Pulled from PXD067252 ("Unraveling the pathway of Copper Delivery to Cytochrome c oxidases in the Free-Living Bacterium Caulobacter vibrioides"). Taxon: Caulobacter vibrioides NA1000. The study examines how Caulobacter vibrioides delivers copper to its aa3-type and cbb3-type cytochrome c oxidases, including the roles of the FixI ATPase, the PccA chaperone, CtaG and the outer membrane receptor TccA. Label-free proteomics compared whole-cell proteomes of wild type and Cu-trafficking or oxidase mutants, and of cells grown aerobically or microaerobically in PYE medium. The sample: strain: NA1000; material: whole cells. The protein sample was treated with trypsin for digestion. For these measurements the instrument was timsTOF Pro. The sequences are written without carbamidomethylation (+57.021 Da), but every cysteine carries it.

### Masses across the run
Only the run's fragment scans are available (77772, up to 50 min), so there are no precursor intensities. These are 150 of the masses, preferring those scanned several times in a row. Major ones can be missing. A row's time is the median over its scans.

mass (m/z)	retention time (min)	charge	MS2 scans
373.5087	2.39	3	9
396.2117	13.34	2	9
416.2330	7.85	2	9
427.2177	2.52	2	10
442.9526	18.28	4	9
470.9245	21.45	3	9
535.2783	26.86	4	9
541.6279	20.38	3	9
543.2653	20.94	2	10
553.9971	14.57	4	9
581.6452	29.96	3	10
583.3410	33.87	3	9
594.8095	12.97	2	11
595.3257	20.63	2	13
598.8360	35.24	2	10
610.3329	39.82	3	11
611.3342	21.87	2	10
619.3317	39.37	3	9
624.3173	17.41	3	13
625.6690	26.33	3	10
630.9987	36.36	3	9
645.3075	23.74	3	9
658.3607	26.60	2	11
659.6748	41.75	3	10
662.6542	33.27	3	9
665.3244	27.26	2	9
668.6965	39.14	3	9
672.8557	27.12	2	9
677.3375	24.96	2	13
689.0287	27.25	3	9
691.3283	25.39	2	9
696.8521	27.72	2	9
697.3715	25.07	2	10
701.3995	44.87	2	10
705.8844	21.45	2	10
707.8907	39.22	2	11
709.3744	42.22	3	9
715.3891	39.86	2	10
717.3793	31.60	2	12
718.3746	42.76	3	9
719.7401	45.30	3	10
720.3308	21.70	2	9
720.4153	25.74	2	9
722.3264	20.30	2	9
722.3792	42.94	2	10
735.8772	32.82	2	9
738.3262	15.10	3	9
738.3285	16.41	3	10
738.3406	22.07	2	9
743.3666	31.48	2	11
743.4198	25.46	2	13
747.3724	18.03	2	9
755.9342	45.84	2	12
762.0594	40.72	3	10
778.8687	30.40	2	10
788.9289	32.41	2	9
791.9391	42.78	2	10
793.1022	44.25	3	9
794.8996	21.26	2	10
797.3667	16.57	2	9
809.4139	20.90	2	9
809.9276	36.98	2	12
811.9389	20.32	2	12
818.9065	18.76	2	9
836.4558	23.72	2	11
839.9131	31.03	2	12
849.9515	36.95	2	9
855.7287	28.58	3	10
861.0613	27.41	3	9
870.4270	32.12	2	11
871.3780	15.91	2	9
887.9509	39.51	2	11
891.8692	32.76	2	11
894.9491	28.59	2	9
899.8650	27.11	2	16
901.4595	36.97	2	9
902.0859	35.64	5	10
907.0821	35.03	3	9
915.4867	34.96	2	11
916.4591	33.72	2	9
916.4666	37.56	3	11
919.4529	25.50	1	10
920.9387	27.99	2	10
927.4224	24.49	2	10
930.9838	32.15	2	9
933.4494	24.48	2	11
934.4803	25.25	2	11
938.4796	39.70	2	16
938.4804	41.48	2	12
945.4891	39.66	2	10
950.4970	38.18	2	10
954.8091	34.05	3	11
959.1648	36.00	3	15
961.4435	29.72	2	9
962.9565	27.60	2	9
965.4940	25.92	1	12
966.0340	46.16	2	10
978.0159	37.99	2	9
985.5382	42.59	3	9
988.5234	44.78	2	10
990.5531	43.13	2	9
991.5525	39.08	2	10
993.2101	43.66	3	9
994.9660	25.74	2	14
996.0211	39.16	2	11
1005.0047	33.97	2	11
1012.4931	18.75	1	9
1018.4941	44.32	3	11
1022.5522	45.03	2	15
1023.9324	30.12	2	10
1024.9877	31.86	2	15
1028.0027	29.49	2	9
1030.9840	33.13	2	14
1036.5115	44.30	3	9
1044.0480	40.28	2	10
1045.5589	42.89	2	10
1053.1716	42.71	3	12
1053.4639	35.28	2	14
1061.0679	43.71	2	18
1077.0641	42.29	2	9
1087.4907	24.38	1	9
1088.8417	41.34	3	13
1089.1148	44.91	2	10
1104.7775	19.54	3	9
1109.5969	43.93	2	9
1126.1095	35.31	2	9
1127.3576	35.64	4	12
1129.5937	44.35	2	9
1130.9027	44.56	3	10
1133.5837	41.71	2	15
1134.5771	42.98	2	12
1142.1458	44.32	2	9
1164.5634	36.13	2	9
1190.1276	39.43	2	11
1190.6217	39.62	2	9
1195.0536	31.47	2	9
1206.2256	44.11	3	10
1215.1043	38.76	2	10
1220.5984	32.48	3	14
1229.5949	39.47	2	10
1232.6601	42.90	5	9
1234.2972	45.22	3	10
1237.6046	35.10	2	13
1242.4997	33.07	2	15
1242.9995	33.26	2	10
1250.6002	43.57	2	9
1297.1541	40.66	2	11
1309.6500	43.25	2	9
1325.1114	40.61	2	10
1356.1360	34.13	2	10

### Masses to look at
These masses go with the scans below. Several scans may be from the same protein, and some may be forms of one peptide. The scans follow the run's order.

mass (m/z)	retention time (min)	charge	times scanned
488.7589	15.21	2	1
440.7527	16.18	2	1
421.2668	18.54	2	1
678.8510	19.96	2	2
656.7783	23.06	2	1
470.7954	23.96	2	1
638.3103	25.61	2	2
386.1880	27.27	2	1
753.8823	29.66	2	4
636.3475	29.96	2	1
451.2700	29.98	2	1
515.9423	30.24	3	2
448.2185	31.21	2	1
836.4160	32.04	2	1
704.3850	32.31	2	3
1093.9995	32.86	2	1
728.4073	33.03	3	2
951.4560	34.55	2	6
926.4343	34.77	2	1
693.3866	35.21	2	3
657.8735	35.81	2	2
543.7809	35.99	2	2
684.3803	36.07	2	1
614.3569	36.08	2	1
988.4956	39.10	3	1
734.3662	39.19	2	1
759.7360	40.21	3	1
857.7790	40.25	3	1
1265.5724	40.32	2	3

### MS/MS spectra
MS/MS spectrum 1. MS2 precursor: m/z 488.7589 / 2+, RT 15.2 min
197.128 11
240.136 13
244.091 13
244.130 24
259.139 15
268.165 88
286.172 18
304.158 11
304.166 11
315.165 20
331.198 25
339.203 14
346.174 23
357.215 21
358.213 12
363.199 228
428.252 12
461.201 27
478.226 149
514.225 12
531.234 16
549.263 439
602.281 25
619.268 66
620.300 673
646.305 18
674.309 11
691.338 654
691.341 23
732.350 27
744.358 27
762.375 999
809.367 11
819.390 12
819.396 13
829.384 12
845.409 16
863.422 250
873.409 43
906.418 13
Top candidate: LTAAAADSTR
Certainty: confident
Source protein: Outer membrane efflux protein (CCNA_00849, A0A0H3C7Y7)
Marked peaks: 363.20 y3 | 478.23 y4 | 549.26 y5 | 620.30 y6 | 691.34 y7 | 346.17 y7++ | 762.38 y8 | 863.42 y9 | 357.22 b4 | 428.25 b5 | 259.14 y2-NH3 | 461.20 y4-NH3 | 674.31 y7-NH3 | 744.36 y8-H2O | 845.41 y9-H2O | 197.13 b2-H2O | 268.17 b3-H2O | 339.20 b4-H2O | 244.13 internal TAA | 315.17 internal TAAA
Likely also present: APYAEDPSK (2+, m/z 489.23): 331.20 y3 | 646.31 y6 | 809.37 y7 | 906.42 y8

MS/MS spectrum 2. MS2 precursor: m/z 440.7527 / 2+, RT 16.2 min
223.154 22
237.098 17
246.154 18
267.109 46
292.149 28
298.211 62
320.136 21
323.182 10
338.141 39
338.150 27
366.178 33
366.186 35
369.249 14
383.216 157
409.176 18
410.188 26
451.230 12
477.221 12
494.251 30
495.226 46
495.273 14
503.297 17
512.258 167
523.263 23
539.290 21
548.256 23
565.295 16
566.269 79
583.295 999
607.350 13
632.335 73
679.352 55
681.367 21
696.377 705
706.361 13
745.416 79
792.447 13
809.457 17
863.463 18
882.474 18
Top candidate: ALIAEHAR
Certainty: confident
Source protein: Glutamate synthase [NADPH] large chain (gltB, A0A0H3CDU5)
Marked peaks: 246.15 y2 | 383.22 y3 | 512.26 y4 | 583.30 y5 | 292.15 y5++ | 696.38 y6 | 809.46 y7 | 298.21 b3 | 369.25 b4 | 366.19 y3-NH3 | 494.25 y4-H2O | 495.23 y4-NH3 | 566.27 y5-NH3 | 679.35 y6-NH3 | 792.45 y7-NH3 | 267.11 internal EH | 451.23 internal IAEH

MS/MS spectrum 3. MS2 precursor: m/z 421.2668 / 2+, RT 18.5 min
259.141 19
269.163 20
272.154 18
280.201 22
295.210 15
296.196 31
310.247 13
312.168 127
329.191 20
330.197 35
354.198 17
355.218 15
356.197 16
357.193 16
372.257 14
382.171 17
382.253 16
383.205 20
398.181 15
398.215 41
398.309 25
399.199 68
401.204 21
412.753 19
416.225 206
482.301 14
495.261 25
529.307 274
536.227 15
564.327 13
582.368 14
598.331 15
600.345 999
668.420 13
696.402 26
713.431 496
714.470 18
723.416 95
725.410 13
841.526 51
Top candidate: KLAISPGR
Certainty: confident
Source protein: Glutamate synthase [NADPH] large chain (gltB, A0A0H3CDU5)
Marked peaks: 329.19 y3 | 416.23 y4 | 529.31 y5 | 600.35 y6 | 713.43 y7 | 312.17 y3-NH3 | 398.22 y4-H2O | 399.20 y4-NH3 | 696.40 y7-NH3 | 295.21 b3-H2O | 296.20 b3-NH3 | 412.75 prec-NH3++ | 841.53 prec

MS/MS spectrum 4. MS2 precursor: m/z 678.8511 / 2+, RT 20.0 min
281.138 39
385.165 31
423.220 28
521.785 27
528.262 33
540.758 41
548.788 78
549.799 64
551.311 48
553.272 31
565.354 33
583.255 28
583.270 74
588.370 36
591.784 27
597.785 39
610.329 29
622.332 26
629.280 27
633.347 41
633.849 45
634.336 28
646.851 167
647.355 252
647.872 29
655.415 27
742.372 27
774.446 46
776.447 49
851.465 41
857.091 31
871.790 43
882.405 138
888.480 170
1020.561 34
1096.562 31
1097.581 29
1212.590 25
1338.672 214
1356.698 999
Top candidate: M(ox)LAHNGEINTIK
Certainty: probable
Source protein: Glutamate synthase [NADPH] large chain (gltB, A0A0H3CDU5)
Marked peaks: 588.37 y5 | 774.45 y7 | 888.48 y8 | 1096.56 y10 | 548.79 y10++ | 583.27 b5 | 385.17 b7++ | 882.41 b8 | 646.85 prec-CH4SO++ | 647.36 prec-CH4SO++ iso1

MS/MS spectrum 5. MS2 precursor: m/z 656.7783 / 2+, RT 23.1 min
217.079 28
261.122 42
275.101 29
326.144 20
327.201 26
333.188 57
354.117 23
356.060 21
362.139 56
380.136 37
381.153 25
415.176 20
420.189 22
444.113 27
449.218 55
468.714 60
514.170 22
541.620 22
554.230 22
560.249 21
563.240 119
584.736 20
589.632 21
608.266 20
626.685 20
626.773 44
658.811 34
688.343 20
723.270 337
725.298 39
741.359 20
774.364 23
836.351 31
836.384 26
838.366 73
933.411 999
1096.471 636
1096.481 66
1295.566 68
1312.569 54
Top candidate: SEYPICDDASR
Certainty: confident
Source protein: TIGR02301 family protein (CCNA_03486, A0A0H3CF25)
Marked peaks: 333.19 y3 | 563.24 y5 | 723.27 y6 | 362.14 y6++ | 836.35 y7 | 933.41 y8 | 1096.47 y9 | 217.08 b2 | 261.12 internal YP

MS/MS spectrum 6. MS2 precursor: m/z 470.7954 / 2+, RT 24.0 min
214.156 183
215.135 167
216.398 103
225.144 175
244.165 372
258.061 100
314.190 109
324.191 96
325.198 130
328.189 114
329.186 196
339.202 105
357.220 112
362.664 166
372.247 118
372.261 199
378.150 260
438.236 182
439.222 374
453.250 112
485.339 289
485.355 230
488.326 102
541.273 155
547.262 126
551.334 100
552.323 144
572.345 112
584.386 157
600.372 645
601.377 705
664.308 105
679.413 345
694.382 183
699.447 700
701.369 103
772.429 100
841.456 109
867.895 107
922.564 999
Top candidate: QLVDLKPK
Certainty: confident
Source protein: Parvulin-like PPIase (CCNA_01759, A0A0H3C8Y4)
Marked peaks: 244.17 y2 | 372.26 y3 | 485.34 y4 | 600.37 y5 | 699.45 y6 | 324.19 b3-NH3 | 438.24 b4-H2O | 439.22 b4-NH3 | 679.41 b6-H2O | 214.16 a2 | 328.19 internal LVD

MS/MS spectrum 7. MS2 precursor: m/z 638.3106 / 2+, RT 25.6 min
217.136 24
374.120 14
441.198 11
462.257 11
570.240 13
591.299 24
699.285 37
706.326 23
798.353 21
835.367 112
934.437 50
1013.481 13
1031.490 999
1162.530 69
Top candidate: IMPVEDEEVSK
Certainty: confident
Source protein: Dihydrolipoyl dehydrogenase (CCNA_01805, A0A0H3C955)
Marked peaks: 462.26 y4 | 591.30 y5 | 706.33 y6 | 835.37 y7 | 934.44 y8 | 1031.49 y9 | 1162.53 y10 | 1013.48 y9-H2O | 217.14 a2 | 374.12 internal EDE | 441.20 internal PVED | 570.24 internal PVEDE | 699.29 internal PVEDEE

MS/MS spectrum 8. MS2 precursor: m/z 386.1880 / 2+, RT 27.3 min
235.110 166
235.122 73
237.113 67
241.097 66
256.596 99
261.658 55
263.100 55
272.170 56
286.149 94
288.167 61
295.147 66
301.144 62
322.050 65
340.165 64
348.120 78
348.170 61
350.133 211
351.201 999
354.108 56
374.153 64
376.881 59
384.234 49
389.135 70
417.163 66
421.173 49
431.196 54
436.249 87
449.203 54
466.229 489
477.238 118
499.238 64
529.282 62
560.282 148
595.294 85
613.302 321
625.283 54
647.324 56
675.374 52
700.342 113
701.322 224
Top candidate: ASFDFGK
Certainty: confident
Source protein: Dihydrolipoyl dehydrogenase (CCNA_01805, A0A0H3C955)
Marked peaks: 351.20 y3 | 466.23 y4 | 613.30 y5 | 700.34 y6 | 421.17 b4 | 449.20 y4-NH3 | 595.29 y5-H2O | 235.11 internal SF | 350.13 internal SFD

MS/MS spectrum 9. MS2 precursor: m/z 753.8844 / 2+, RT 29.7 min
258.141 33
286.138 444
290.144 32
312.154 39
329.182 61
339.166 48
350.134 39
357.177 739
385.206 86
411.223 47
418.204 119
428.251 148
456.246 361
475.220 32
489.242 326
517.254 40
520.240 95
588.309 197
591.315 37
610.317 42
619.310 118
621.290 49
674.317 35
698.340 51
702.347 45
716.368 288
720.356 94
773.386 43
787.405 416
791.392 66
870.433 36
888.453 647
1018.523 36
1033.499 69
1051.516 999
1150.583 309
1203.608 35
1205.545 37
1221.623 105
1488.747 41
Top candidate: ADVAVYTAQVAQDR
Certainty: confident
Source protein: Outer membrane efflux protein (CCNA_00849, A0A0H3C7Y7)
Marked peaks: 290.14 y2 | 418.20 y3 | 489.24 y4 | 588.31 y5 | 716.37 y6 | 787.41 y7 | 888.45 y8 | 1051.52 y9 | 1150.58 y10 | 1221.62 y11 | 286.14 b3 | 357.18 b4 | 456.25 b5 | 619.31 b6 | 720.36 b7 | 791.39 b8 | 1018.52 b10 | 1033.50 y9-H2O | 517.25 y9-H2O++ | 1203.61 y11-H2O | 339.17 b4-H2O | 702.35 b7-H2O | 773.39 b8-H2O | 329.18 a4 | 428.25 a5 | 591.32 a6 | 385.21 internal DVAV

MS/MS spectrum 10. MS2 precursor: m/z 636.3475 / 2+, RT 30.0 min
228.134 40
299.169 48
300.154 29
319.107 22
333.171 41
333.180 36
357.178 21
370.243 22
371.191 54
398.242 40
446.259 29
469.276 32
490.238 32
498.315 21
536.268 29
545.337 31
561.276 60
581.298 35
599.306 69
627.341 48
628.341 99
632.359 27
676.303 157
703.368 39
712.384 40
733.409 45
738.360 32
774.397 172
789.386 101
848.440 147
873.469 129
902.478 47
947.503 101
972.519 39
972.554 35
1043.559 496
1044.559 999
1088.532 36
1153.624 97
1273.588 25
Top candidate: QVPVDTSVIGEK
Certainty: confident
Source protein: Glutamate synthase [NADPH] large chain (gltB, A0A0H3CDU5)
Marked peaks: 333.18 y3 | 446.26 y4 | 545.34 y5 | 632.36 y6 | 733.41 y7 | 848.44 y8 | 947.50 y9 | 1044.56 y10 | 228.13 b2 | 627.34 prec-H2O++ | 300.15 internal IGE | 599.31 internal PVDTSV
Likely also present: LAGELLDASNNR (2+, m/z 636.83): 371.19 b4 | 490.24 y4 | 561.28 y5 | 676.30 y6 | 712.38 b7 | 789.39 y7 | 1088.53 y10

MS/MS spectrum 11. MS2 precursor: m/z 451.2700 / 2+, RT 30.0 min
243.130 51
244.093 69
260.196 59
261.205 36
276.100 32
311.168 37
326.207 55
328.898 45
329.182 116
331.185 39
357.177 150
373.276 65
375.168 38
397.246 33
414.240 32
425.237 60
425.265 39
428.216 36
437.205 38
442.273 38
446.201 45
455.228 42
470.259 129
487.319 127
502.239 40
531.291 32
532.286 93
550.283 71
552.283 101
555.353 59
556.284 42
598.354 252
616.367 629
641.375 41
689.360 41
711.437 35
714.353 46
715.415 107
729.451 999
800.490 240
Top candidate: TAIEGGLLK
Certainty: confident
Source protein: Glutamate synthase [NADPH] large chain (gltB, A0A0H3CDU5)
Marked peaks: 260.20 y2 | 373.28 y3 | 487.32 y5 | 616.37 y6 | 729.45 y7 | 800.49 y8 | 598.35 y6-H2O | 711.44 y7-H2O | 442.27 prec-H2O++ | 244.09 internal EGG | 357.18 internal IEGG

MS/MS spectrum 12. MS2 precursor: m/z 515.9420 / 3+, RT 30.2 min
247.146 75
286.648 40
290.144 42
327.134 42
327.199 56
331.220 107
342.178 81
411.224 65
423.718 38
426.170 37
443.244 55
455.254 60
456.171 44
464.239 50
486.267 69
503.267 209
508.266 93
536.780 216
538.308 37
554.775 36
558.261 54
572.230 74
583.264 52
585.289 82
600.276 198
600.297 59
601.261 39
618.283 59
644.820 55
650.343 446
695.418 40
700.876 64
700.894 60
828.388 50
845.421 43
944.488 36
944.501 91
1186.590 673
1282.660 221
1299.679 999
Top candidate: FVLNGAVVQN(deam)GDRR
Certainty: probable
Source protein: Probable flagellum biosynthesis repressor protein FlbT (flbT, B8H5S2)
Marked peaks: 331.22 y2 | 503.27 y4 | 845.42 y7 | 944.49 y8 | 508.27 y9++ | 536.78 y10++ | 1186.59 y11 | 1299.68 y12 | 650.34 y12++ | 247.15 b2 | 601.26 y5-NH3 | 828.39 y7-NH3 | 464.24 y8-NH3++ | 585.29 y11-NH3++ | 1282.66 y12-NH3 | 342.18 internal NGAV

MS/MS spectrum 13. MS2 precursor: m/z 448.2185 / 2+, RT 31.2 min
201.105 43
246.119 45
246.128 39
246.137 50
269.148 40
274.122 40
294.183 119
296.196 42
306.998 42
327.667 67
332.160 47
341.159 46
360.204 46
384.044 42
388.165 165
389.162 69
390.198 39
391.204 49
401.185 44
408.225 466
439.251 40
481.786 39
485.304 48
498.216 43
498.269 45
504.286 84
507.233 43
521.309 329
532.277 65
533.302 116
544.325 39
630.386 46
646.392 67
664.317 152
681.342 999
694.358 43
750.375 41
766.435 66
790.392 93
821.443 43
Top candidate: DVCINFK
Certainty: confident
Source protein: Glutamate synthase [NADPH] large chain (gltB, A0A0H3CDU5)
Marked peaks: 294.18 y2 | 408.23 y3 | 521.31 y4 | 681.34 y5 | 391.20 y3-NH3 | 504.29 y4-NH3 | 664.32 y5-NH3 | 246.13 internal CI-CO | 274.12 internal CI | 388.17 internal CIN

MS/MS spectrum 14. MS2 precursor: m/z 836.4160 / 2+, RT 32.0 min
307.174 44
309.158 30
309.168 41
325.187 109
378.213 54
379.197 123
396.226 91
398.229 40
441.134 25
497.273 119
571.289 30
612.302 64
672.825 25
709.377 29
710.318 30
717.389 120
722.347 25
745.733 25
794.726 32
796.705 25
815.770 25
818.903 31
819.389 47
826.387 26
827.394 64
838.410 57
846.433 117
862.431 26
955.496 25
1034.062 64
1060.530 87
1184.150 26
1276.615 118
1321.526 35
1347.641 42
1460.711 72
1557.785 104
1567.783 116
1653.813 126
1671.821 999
Top candidate: NPIATDDVESVNEIR
Certainty: confident
Source protein: Glutamate synthase [NADPH] large chain (gltB, A0A0H3CDU5)
Marked peaks: 717.39 y6 | 846.43 y7 | 1060.53 y9 | 1276.62 y11 | 1347.64 y12 | 1460.71 y13 | 1557.79 y14 | 325.19 b3 | 396.23 b4 | 497.27 b5 | 612.30 b6 | 826.39 b8 | 722.35 y13-NH3++ | 307.17 b3-H2O | 378.21 b4-H2O | 379.20 b4-NH3 | 1671.82 prec

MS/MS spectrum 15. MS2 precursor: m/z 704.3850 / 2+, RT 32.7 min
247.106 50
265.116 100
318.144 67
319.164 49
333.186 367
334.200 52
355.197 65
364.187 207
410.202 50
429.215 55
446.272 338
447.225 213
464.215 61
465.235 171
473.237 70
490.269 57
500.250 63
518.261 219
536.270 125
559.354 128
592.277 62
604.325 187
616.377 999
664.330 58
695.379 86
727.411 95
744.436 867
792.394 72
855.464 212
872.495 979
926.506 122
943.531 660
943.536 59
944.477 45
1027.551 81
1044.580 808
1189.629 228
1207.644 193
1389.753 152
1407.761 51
Top candidate: SLYTAQQGLISAR
Certainty: confident
Source protein: Outer membrane efflux protein (CCNA_00849, A0A0H3C7Y7)
Marked peaks: 333.19 y3 | 446.27 y4 | 559.35 y5 | 616.38 y6 | 744.44 y7 | 872.50 y8 | 943.53 y9 | 1044.58 y10 | 1207.64 y11 | 604.33 y11++ | 364.19 b3 | 465.24 b4 | 536.27 b5 | 664.33 b6 | 792.39 b7 | 727.41 y7-NH3 | 855.46 y8-NH3 | 926.51 y9-NH3 | 1027.55 y10-NH3 | 1189.63 y11-H2O | 447.23 b4-H2O | 518.26 b5-H2O | 944.48 b9-H2O | 695.38 prec-H2O++ | 1407.76 prec | 247.11 internal YT-H2O | 265.12 internal YT | 464.22 internal YTAQ

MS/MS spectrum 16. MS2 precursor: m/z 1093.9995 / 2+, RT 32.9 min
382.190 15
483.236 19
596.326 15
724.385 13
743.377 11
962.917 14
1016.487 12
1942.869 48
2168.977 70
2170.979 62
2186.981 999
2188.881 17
Top candidate: LMHTLQTACDTGDYELYR
Certainty: probable
Source protein: Glutamate synthase [NADPH] large chain (gltB, A0A0H3CDU5)
Marked peaks: 743.38 y5 | 1942.87 y16 | 382.19 b3 | 483.24 b4 | 596.33 b5 | 724.39 b6 | 2186.98 prec

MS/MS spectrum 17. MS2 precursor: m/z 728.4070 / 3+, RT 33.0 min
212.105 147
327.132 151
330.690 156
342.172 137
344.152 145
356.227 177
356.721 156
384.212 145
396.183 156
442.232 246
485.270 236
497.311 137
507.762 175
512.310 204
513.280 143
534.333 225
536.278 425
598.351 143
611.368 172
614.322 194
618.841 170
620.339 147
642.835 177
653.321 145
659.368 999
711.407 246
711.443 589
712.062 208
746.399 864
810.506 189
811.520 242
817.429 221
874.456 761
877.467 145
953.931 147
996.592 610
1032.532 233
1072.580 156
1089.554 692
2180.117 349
Top candidate: AKADVILVAGGVGGTGASPQTSVK
Certainty: probable
Source protein: Glutamate synthase [NADPH] large chain (gltB, A0A0H3CDU5)
Marked peaks: 659.37 y6 | 746.40 y7 | 817.43 y8 | 874.46 y9 | 1032.53 y11 | 1089.55 y12 | 485.27 b5 | 598.35 b6 | 711.44 b7 | 356.23 b7++ | 810.51 b8 | 507.76 y11-H2O++ | 536.28 y12-H2O++ | 614.32 y14-H2O++ | 642.84 y15-H2O++

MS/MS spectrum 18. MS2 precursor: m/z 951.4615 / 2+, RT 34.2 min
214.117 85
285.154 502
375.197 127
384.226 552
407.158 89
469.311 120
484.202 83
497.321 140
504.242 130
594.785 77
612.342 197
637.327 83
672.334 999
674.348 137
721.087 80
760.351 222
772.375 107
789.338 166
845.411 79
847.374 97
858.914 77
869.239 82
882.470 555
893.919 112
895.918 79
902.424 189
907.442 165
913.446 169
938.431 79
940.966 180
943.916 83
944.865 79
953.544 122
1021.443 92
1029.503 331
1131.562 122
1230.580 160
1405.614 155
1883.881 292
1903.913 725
Top candidate: NVAVIDCTM(ox)PLPAEEAR
Certainty: confident
Source protein: Glutamate synthase [NADPH] large chain (gltB, A0A0H3CDU5)
Marked peaks: 375.20 y3 | 504.24 y4 | 672.33 y6 | 882.47 y8 | 1029.50 y9 | 1405.61 y12 | 214.12 b2 | 285.15 b3 | 384.23 b4 | 612.34 b6 | 772.38 b7 | 1230.58 b11

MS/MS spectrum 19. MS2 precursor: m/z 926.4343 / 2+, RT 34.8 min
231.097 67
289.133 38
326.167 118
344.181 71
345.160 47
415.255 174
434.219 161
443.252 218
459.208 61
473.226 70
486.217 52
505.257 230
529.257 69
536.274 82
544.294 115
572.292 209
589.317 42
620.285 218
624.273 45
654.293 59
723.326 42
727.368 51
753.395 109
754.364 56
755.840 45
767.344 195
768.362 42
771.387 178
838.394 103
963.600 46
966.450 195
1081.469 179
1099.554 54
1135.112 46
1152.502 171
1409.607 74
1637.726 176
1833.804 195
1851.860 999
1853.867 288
Top candidate: LTEVEQADQAFDAQMR
Certainty: confident
Source protein: TIGR02301 family protein (CCNA_03486, A0A0H3CF25)
Marked peaks: 434.22 y3 | 505.26 y4 | 620.29 y5 | 767.34 y6 | 838.39 y7 | 966.45 y8 | 1081.47 y9 | 1152.50 y10 | 1409.61 y12 | 1637.73 y14 | 344.18 b3 | 443.25 b4 | 572.29 b5 | 771.39 b7 | 289.13 y2-NH3 | 326.17 b3-H2O | 754.36 b7-NH3 | 415.26 a4 | 1851.86 prec | 231.10 internal TE | 459.21 internal TEVE | 486.22 internal EVEQ

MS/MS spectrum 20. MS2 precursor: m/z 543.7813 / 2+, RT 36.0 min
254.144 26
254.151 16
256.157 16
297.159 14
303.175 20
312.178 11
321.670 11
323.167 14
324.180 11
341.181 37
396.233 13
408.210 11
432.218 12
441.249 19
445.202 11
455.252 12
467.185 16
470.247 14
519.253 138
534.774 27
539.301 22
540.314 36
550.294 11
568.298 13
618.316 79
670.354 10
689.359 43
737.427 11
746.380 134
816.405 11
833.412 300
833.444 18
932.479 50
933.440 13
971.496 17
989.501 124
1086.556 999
Top candidate: PGVSGAVSEQR
Certainty: confident
Source protein: Outer membrane efflux protein (CCNA_00849, A0A0H3C7Y7)
Marked peaks: 303.18 y2 | 432.22 y3 | 519.25 y4 | 618.32 y5 | 689.36 y6 | 746.38 y7 | 833.41 y8 | 932.48 y9 | 989.50 y10 | 254.15 b3 | 341.18 b4 | 408.21 y8-H2O++ | 971.50 y10-H2O | 323.17 b4-H2O | 550.29 b7-H2O | 534.77 prec-H2O++ | 1086.56 prec

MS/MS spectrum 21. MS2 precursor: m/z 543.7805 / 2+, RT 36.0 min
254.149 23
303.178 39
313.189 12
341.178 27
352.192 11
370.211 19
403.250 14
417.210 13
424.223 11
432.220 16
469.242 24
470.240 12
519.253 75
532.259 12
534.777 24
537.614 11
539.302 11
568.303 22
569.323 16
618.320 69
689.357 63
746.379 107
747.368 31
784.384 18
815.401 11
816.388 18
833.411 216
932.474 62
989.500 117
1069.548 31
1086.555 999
Same precursor as scan 20 and at about the same time. Shared peaks include scan 20's y3, y4, y5, y6, y7, y8, y9 and y10.
Top candidate: PGVSGAVSEQR
Certainty: confident
Source protein: Outer membrane efflux protein (CCNA_00849, A0A0H3C7Y7)
Marked peaks: 303.18 y2 | 432.22 y3 | 519.25 y4 | 618.32 y5 | 689.36 y6 | 746.38 y7 | 833.41 y8 | 417.21 y8++ | 932.47 y9 | 989.50 y10 | 254.15 b3 | 341.18 b4 | 469.24 b6 | 568.30 b7 | 784.38 b9 | 815.40 y8-H2O | 816.39 y8-NH3 | 313.19 a4 | 534.78 prec-H2O++ | 1086.56 prec

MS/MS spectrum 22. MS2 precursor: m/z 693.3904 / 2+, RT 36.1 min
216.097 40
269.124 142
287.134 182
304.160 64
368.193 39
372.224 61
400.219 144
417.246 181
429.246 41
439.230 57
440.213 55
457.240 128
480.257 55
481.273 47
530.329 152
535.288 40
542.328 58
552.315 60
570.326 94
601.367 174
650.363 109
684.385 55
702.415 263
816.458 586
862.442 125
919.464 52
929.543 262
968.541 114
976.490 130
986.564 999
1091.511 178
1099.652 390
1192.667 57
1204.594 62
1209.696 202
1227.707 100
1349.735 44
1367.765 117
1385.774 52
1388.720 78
Top candidate: ASQLGLNTAIIER
Certainty: confident
Source protein: Dihydrolipoyl dehydrogenase (CCNA_01805, A0A0H3C955)
Marked peaks: 304.16 y2 | 417.25 y3 | 530.33 y4 | 601.37 y5 | 702.42 y6 | 816.46 y7 | 929.54 y8 | 986.56 y9 | 1099.65 y10 | 1227.71 y11 | 287.13 b3 | 400.22 b4 | 457.24 b5 | 570.33 b6 | 1209.70 y11-H2O | 269.12 b3-H2O | 439.23 b5-H2O | 440.21 b5-NH3 | 552.32 b6-H2O | 372.22 a4 | 429.25 a5 | 542.33 a6 | 684.39 prec-H2O++ | 1385.77 prec | 216.10 internal SQ

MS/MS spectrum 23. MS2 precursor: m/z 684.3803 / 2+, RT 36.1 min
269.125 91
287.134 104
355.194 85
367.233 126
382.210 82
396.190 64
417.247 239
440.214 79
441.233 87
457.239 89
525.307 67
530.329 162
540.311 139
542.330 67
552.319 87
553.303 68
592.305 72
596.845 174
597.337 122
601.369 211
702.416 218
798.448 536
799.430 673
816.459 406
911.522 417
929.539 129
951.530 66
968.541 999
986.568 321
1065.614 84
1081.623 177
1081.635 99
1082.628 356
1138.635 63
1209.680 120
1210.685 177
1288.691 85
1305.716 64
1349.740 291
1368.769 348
Top candidate: none found

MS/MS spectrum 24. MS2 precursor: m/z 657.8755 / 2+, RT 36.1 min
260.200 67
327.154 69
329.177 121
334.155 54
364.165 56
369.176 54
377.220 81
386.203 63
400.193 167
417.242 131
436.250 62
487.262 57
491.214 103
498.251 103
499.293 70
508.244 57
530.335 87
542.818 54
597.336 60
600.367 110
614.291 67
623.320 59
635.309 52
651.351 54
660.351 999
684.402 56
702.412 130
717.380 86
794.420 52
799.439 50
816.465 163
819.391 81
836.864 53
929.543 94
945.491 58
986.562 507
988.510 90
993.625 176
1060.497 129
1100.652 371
Against scan 22, this peptide measures about 71.03 Da lighter. Shared peaks include scan 22's y3, y4, y6, y7, y8 and y9. Moved by the same mass: scan 22's b5 to 386.20 (b4 here), b6 to 499.29 (b5 here).
Top candidate: SQLGLNTAIIER
Certainty: confident
Source protein: Dihydrolipoyl dehydrogenase (CCNA_01805, A0A0H3C955)
Marked peaks: 417.24 y3 | 530.34 y4 | 702.41 y6 | 816.47 y7 | 929.54 y8 | 986.56 y9 | 329.18 b3 | 386.20 b4 | 499.29 b5 | 684.40 y6-H2O | 799.44 y7-NH3 | 369.18 b4-NH3

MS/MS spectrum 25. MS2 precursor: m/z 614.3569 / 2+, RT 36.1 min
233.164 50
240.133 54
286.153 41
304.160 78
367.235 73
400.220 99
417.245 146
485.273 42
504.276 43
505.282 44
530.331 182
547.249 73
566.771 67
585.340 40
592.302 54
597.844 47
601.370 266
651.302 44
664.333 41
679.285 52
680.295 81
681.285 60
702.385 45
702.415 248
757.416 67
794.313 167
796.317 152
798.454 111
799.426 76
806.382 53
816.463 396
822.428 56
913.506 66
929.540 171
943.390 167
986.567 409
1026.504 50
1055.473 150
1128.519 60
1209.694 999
Relative to scan 24, this peptide measures about 87.04 Da lighter. Recurring here: scan 24's y3, y4, y6, y7, y8 and y9.
Top candidate: QLGLNTAIIER
Certainty: confident
Source protein: Dihydrolipoyl dehydrogenase (CCNA_01805, A0A0H3C955)
Marked peaks: 304.16 y2 | 417.25 y3 | 530.33 y4 | 601.37 y5 | 702.42 y6 | 816.46 y7 | 929.54 y8 | 986.57 y9 | 286.15 y2-H2O | 400.22 y3-NH3 | 798.45 y7-H2O | 799.43 y7-NH3 | 485.27 y9-NH3++

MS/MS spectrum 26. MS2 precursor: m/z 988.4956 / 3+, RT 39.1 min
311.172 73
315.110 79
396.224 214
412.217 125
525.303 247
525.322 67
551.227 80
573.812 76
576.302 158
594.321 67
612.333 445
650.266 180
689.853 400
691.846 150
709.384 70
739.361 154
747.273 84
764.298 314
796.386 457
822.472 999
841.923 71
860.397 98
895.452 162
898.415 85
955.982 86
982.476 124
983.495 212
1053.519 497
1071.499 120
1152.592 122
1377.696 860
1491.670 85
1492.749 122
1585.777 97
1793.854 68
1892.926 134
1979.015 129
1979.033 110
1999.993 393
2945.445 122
Top candidate: TPNVLSPIPGCTYANPQVASVGYTEAGAK isolated at M+1
Certainty: possible
Also possible: TPNVLSPIPGCTYAN(deam)PQVASVGYTEAGAK (unlikely); TPNVLSPIPGCTYANPQ(deam)VASVGYTEAGAK (unlikely)
Source protein: Dihydrolipoyl dehydrogenase (CCNA_01805, A0A0H3C955)
Marked peaks for the first candidate: 576.30 y6 | 739.36 y7 | 796.39 y8 | 895.45 y9 | 982.48 y10 | 1053.52 y11 | 1152.59 y12 | 1377.70 y14 | 412.22 b4 | 525.30 b5 | 612.33 b6 | 709.38 b7 | 822.47 b8 | 1585.78 b15 | 594.32 b6-H2O | 1793.85 b17-NH3 | 1892.93 b18-NH3 | 311.17 internal PNV | 315.11 internal PGC | 396.22 internal PQVA

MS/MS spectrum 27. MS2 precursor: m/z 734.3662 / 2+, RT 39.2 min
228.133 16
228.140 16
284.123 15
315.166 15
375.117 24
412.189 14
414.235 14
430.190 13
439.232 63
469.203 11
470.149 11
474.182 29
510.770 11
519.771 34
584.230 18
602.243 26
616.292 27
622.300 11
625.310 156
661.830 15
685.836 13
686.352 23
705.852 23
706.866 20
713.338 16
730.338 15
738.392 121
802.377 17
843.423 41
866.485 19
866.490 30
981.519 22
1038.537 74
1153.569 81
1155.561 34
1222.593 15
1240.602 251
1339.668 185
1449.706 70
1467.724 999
Top candidate: GAVSDGDKIWTYR
Certainty: confident
Source protein: Dihydrolipoyl dehydrogenase (CCNA_01805, A0A0H3C955)
Marked peaks: 439.23 y3 | 625.31 y4 | 738.39 y5 | 866.49 y6 | 981.52 y7 | 1038.54 y8 | 519.77 y8++ | 1153.57 y9 | 1240.60 y10 | 1339.67 y11 | 705.85 y12++ | 228.13 b3 | 315.17 b4 | 430.19 b5 | 602.24 b7 | 730.34 b8 | 843.42 b9 | 510.77 y8-H2O++ | 1222.59 y10-H2O | 661.83 y11-NH3++ | 412.19 b5-H2O | 469.20 b6-H2O | 584.23 b7-H2O | 1467.72 prec | 375.12 internal SDGD | 414.24 internal GDKI

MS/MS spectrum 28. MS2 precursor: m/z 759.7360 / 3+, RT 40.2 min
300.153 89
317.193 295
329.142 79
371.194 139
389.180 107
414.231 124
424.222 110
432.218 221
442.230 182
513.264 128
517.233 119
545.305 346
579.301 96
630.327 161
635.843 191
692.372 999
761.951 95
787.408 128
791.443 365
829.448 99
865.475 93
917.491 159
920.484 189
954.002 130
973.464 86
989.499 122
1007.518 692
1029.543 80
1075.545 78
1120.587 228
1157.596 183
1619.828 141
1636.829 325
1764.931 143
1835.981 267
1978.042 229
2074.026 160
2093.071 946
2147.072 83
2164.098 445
Top candidate: LADAAAKPQYQISEVFLDAAR
Certainty: confident
Source protein: Parvulin-like PPIase (CCNA_01759, A0A0H3C8Y4)
Marked peaks: 317.19 y3 | 432.22 y4 | 545.31 y5 | 692.37 y6 | 791.44 y7 | 920.48 y8 | 1007.52 y9 | 1120.59 y10 | 1636.83 y14 | 1764.93 y15 | 1835.98 y16 | 954.00 y17++ | 1978.04 y18 | 2093.07 y19 | 2164.10 y20 | 300.15 b3 | 371.19 b4 | 442.23 b5 | 513.26 b6 | 1029.54 b10 | 1157.60 b11 | 579.30 b11++ | 635.84 b12++ | 989.50 y9-H2O | 1619.83 y14-NH3 | 2147.07 y20-NH3 | 424.22 b5-H2O | 389.18 internal PQY | 630.33 internal PQYQI

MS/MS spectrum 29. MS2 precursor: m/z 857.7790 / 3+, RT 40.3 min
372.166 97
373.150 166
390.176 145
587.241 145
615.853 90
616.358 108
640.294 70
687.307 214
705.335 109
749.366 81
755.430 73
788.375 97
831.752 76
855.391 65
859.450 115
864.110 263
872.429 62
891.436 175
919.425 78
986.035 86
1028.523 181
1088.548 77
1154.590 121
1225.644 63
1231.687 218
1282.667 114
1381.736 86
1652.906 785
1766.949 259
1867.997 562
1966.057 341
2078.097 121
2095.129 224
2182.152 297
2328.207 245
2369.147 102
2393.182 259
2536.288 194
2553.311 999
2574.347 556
Top candidate: QNFSQVTNPPIDPLRETGVMSLK
Certainty: probable
Source protein: Glutamate synthase [NADPH] large chain (gltB, A0A0H3CDU5)
Marked peaks: 615.85 y11++ | 1652.91 y15 | 1766.95 y16 | 1868.00 y17 | 2095.13 y19 | 2182.15 y20 | 390.18 b3 | 919.43 b8 | 616.36 y6-H2O | 2078.10 y19-NH3 | 372.17 b3-H2O | 373.15 b3-NH3 | 687.31 b6-NH3 | 891.44 a8

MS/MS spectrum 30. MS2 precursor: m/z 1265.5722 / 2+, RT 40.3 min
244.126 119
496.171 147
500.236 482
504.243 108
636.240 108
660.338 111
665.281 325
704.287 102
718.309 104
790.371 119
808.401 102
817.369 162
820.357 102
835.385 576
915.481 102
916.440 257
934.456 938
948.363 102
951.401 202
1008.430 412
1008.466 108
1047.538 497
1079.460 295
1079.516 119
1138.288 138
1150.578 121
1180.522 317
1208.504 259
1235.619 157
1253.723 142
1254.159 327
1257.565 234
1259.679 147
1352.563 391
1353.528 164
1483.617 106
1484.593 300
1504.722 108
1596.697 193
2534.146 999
Top candidate: VAYTDDGLVIMGSEAGMCGVEEAR
Certainty: confident
Source protein: Glutamate synthase [NADPH] large chain (gltB, A0A0H3CDU5)
Marked peaks: 504.24 y4 | 660.34 y6 | 820.36 y7 | 951.40 y8 | 1008.43 y9 | 1079.46 y10 | 1208.50 y11 | 1352.56 y13 | 1483.62 y14 | 1596.70 y15 | 1180.52 y22++ | 665.28 b6 | 835.39 b8 | 934.46 b9 | 1047.54 b10 | 1235.62 b12 | 704.29 b7-H2O | 817.37 b8-H2O | 916.44 b9-H2O | 1504.72 b15-H2O

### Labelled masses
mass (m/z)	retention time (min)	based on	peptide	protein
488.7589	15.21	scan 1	LTAAAADSTR	Outer membrane efflux protein (A0A0H3C7Y7)
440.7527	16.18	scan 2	ALIAEHAR	gltB
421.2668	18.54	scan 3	KLAISPGR	gltB
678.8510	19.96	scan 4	M(ox)LAHNGEINTIK	gltB
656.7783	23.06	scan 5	SEYPICDDASR	TIGR02301 family protein (A0A0H3CF25)
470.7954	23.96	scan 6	QLVDLKPK	Parvulin-like PPIase (A0A0H3C8Y4)
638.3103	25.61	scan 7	IMPVEDEEVSK	Dihydrolipoyl dehydrogenase (A0A0H3C955)
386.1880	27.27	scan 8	ASFDFGK	Dihydrolipoyl dehydrogenase (A0A0H3C955)
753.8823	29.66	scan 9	ADVAVYTAQVAQDR	Outer membrane efflux protein (A0A0H3C7Y7)
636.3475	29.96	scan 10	QVPVDTSVIGEK	gltB
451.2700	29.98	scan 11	TAIEGGLLK	gltB
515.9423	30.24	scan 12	FVLNGAVVQN(deam)GDRR	flbT
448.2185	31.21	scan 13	DVCINFK	gltB
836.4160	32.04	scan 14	NPIATDDVESVNEIR	gltB
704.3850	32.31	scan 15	SLYTAQQGLISAR	Outer membrane efflux protein (A0A0H3C7Y7)
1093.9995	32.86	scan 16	LMHTLQTACDTGDYELYR	gltB
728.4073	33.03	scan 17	AKADVILVAGGVGGTGASPQTSVK	gltB
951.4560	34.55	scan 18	NVAVIDCTM(ox)PLPAEEAR	gltB
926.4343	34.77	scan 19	LTEVEQADQAFDAQMR	TIGR02301 family protein (A0A0H3CF25)
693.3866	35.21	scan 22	ASQLGLNTAIIER	Dihydrolipoyl dehydrogenase (A0A0H3C955)
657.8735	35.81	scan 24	SQLGLNTAIIER	Dihydrolipoyl dehydrogenase (A0A0H3C955)
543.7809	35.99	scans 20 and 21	PGVSGAVSEQR	Outer membrane efflux protein (A0A0H3C7Y7)
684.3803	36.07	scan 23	no label	-
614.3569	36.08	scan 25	QLGLNTAIIER	Dihydrolipoyl dehydrogenase (A0A0H3C955)
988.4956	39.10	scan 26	TPNVLSPIPGCTYANPQVASVGYTEAGAK isolated at M+1 (modification uncertain)	Dihydrolipoyl dehydrogenase (A0A0H3C955)
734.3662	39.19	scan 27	GAVSDGDKIWTYR	Dihydrolipoyl dehydrogenase (A0A0H3C955)
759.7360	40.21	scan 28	LADAAAKPQYQISEVFLDAAR	Parvulin-like PPIase (A0A0H3C8Y4)
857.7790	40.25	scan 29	QNFSQVTNPPIDPLRETGVMSLK	gltB
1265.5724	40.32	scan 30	VAYTDDGLVIMGSEAGMCGVEEAR	gltB

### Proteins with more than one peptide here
- Scans 1, 9, 15, 20 and 21: 4 peptides of Outer membrane efflux protein (CCNA_00849, A0A0H3C7Y7). These scans cover residues 99-109, 231-244, 403-412 and 434-446 of its 467 residues.
- Scans 2, 3, 4, 10, 11, 13, 14, 16, 17, 18, 29 and 30: 12 peptides of Glutamate synthase [NADPH] large chain (gltB, A0A0H3CDU5). These scans cover residues 138-149, 256-267, 382-405, 409-416, 525-547, 590-606, 720-735, 823-840, 865-879, 1045-1068 and 1454-1461 of its 1508 residues.
- Scans 5 and 19: 2 peptides of TIGR02301 family protein (CCNA_03486, A0A0H3CF25). These scans cover residues 64-79 and 91-101 of its 142 residues.
- Scans 6 and 28: 2 peptides of Parvulin-like PPIase (CCNA_01759, A0A0H3C8Y4). These scans cover residues 198-218 and 336-343 of its 449 residues.
- Scans 7, 8, 22, 24, 25, 26 and 27: 7 peptides of Dihydrolipoyl dehydrogenase (CCNA_01805, A0A0H3C955). These scans cover residues 23-35, 76-82, 157-169, 213-223 and 340-368 of its 466 residues.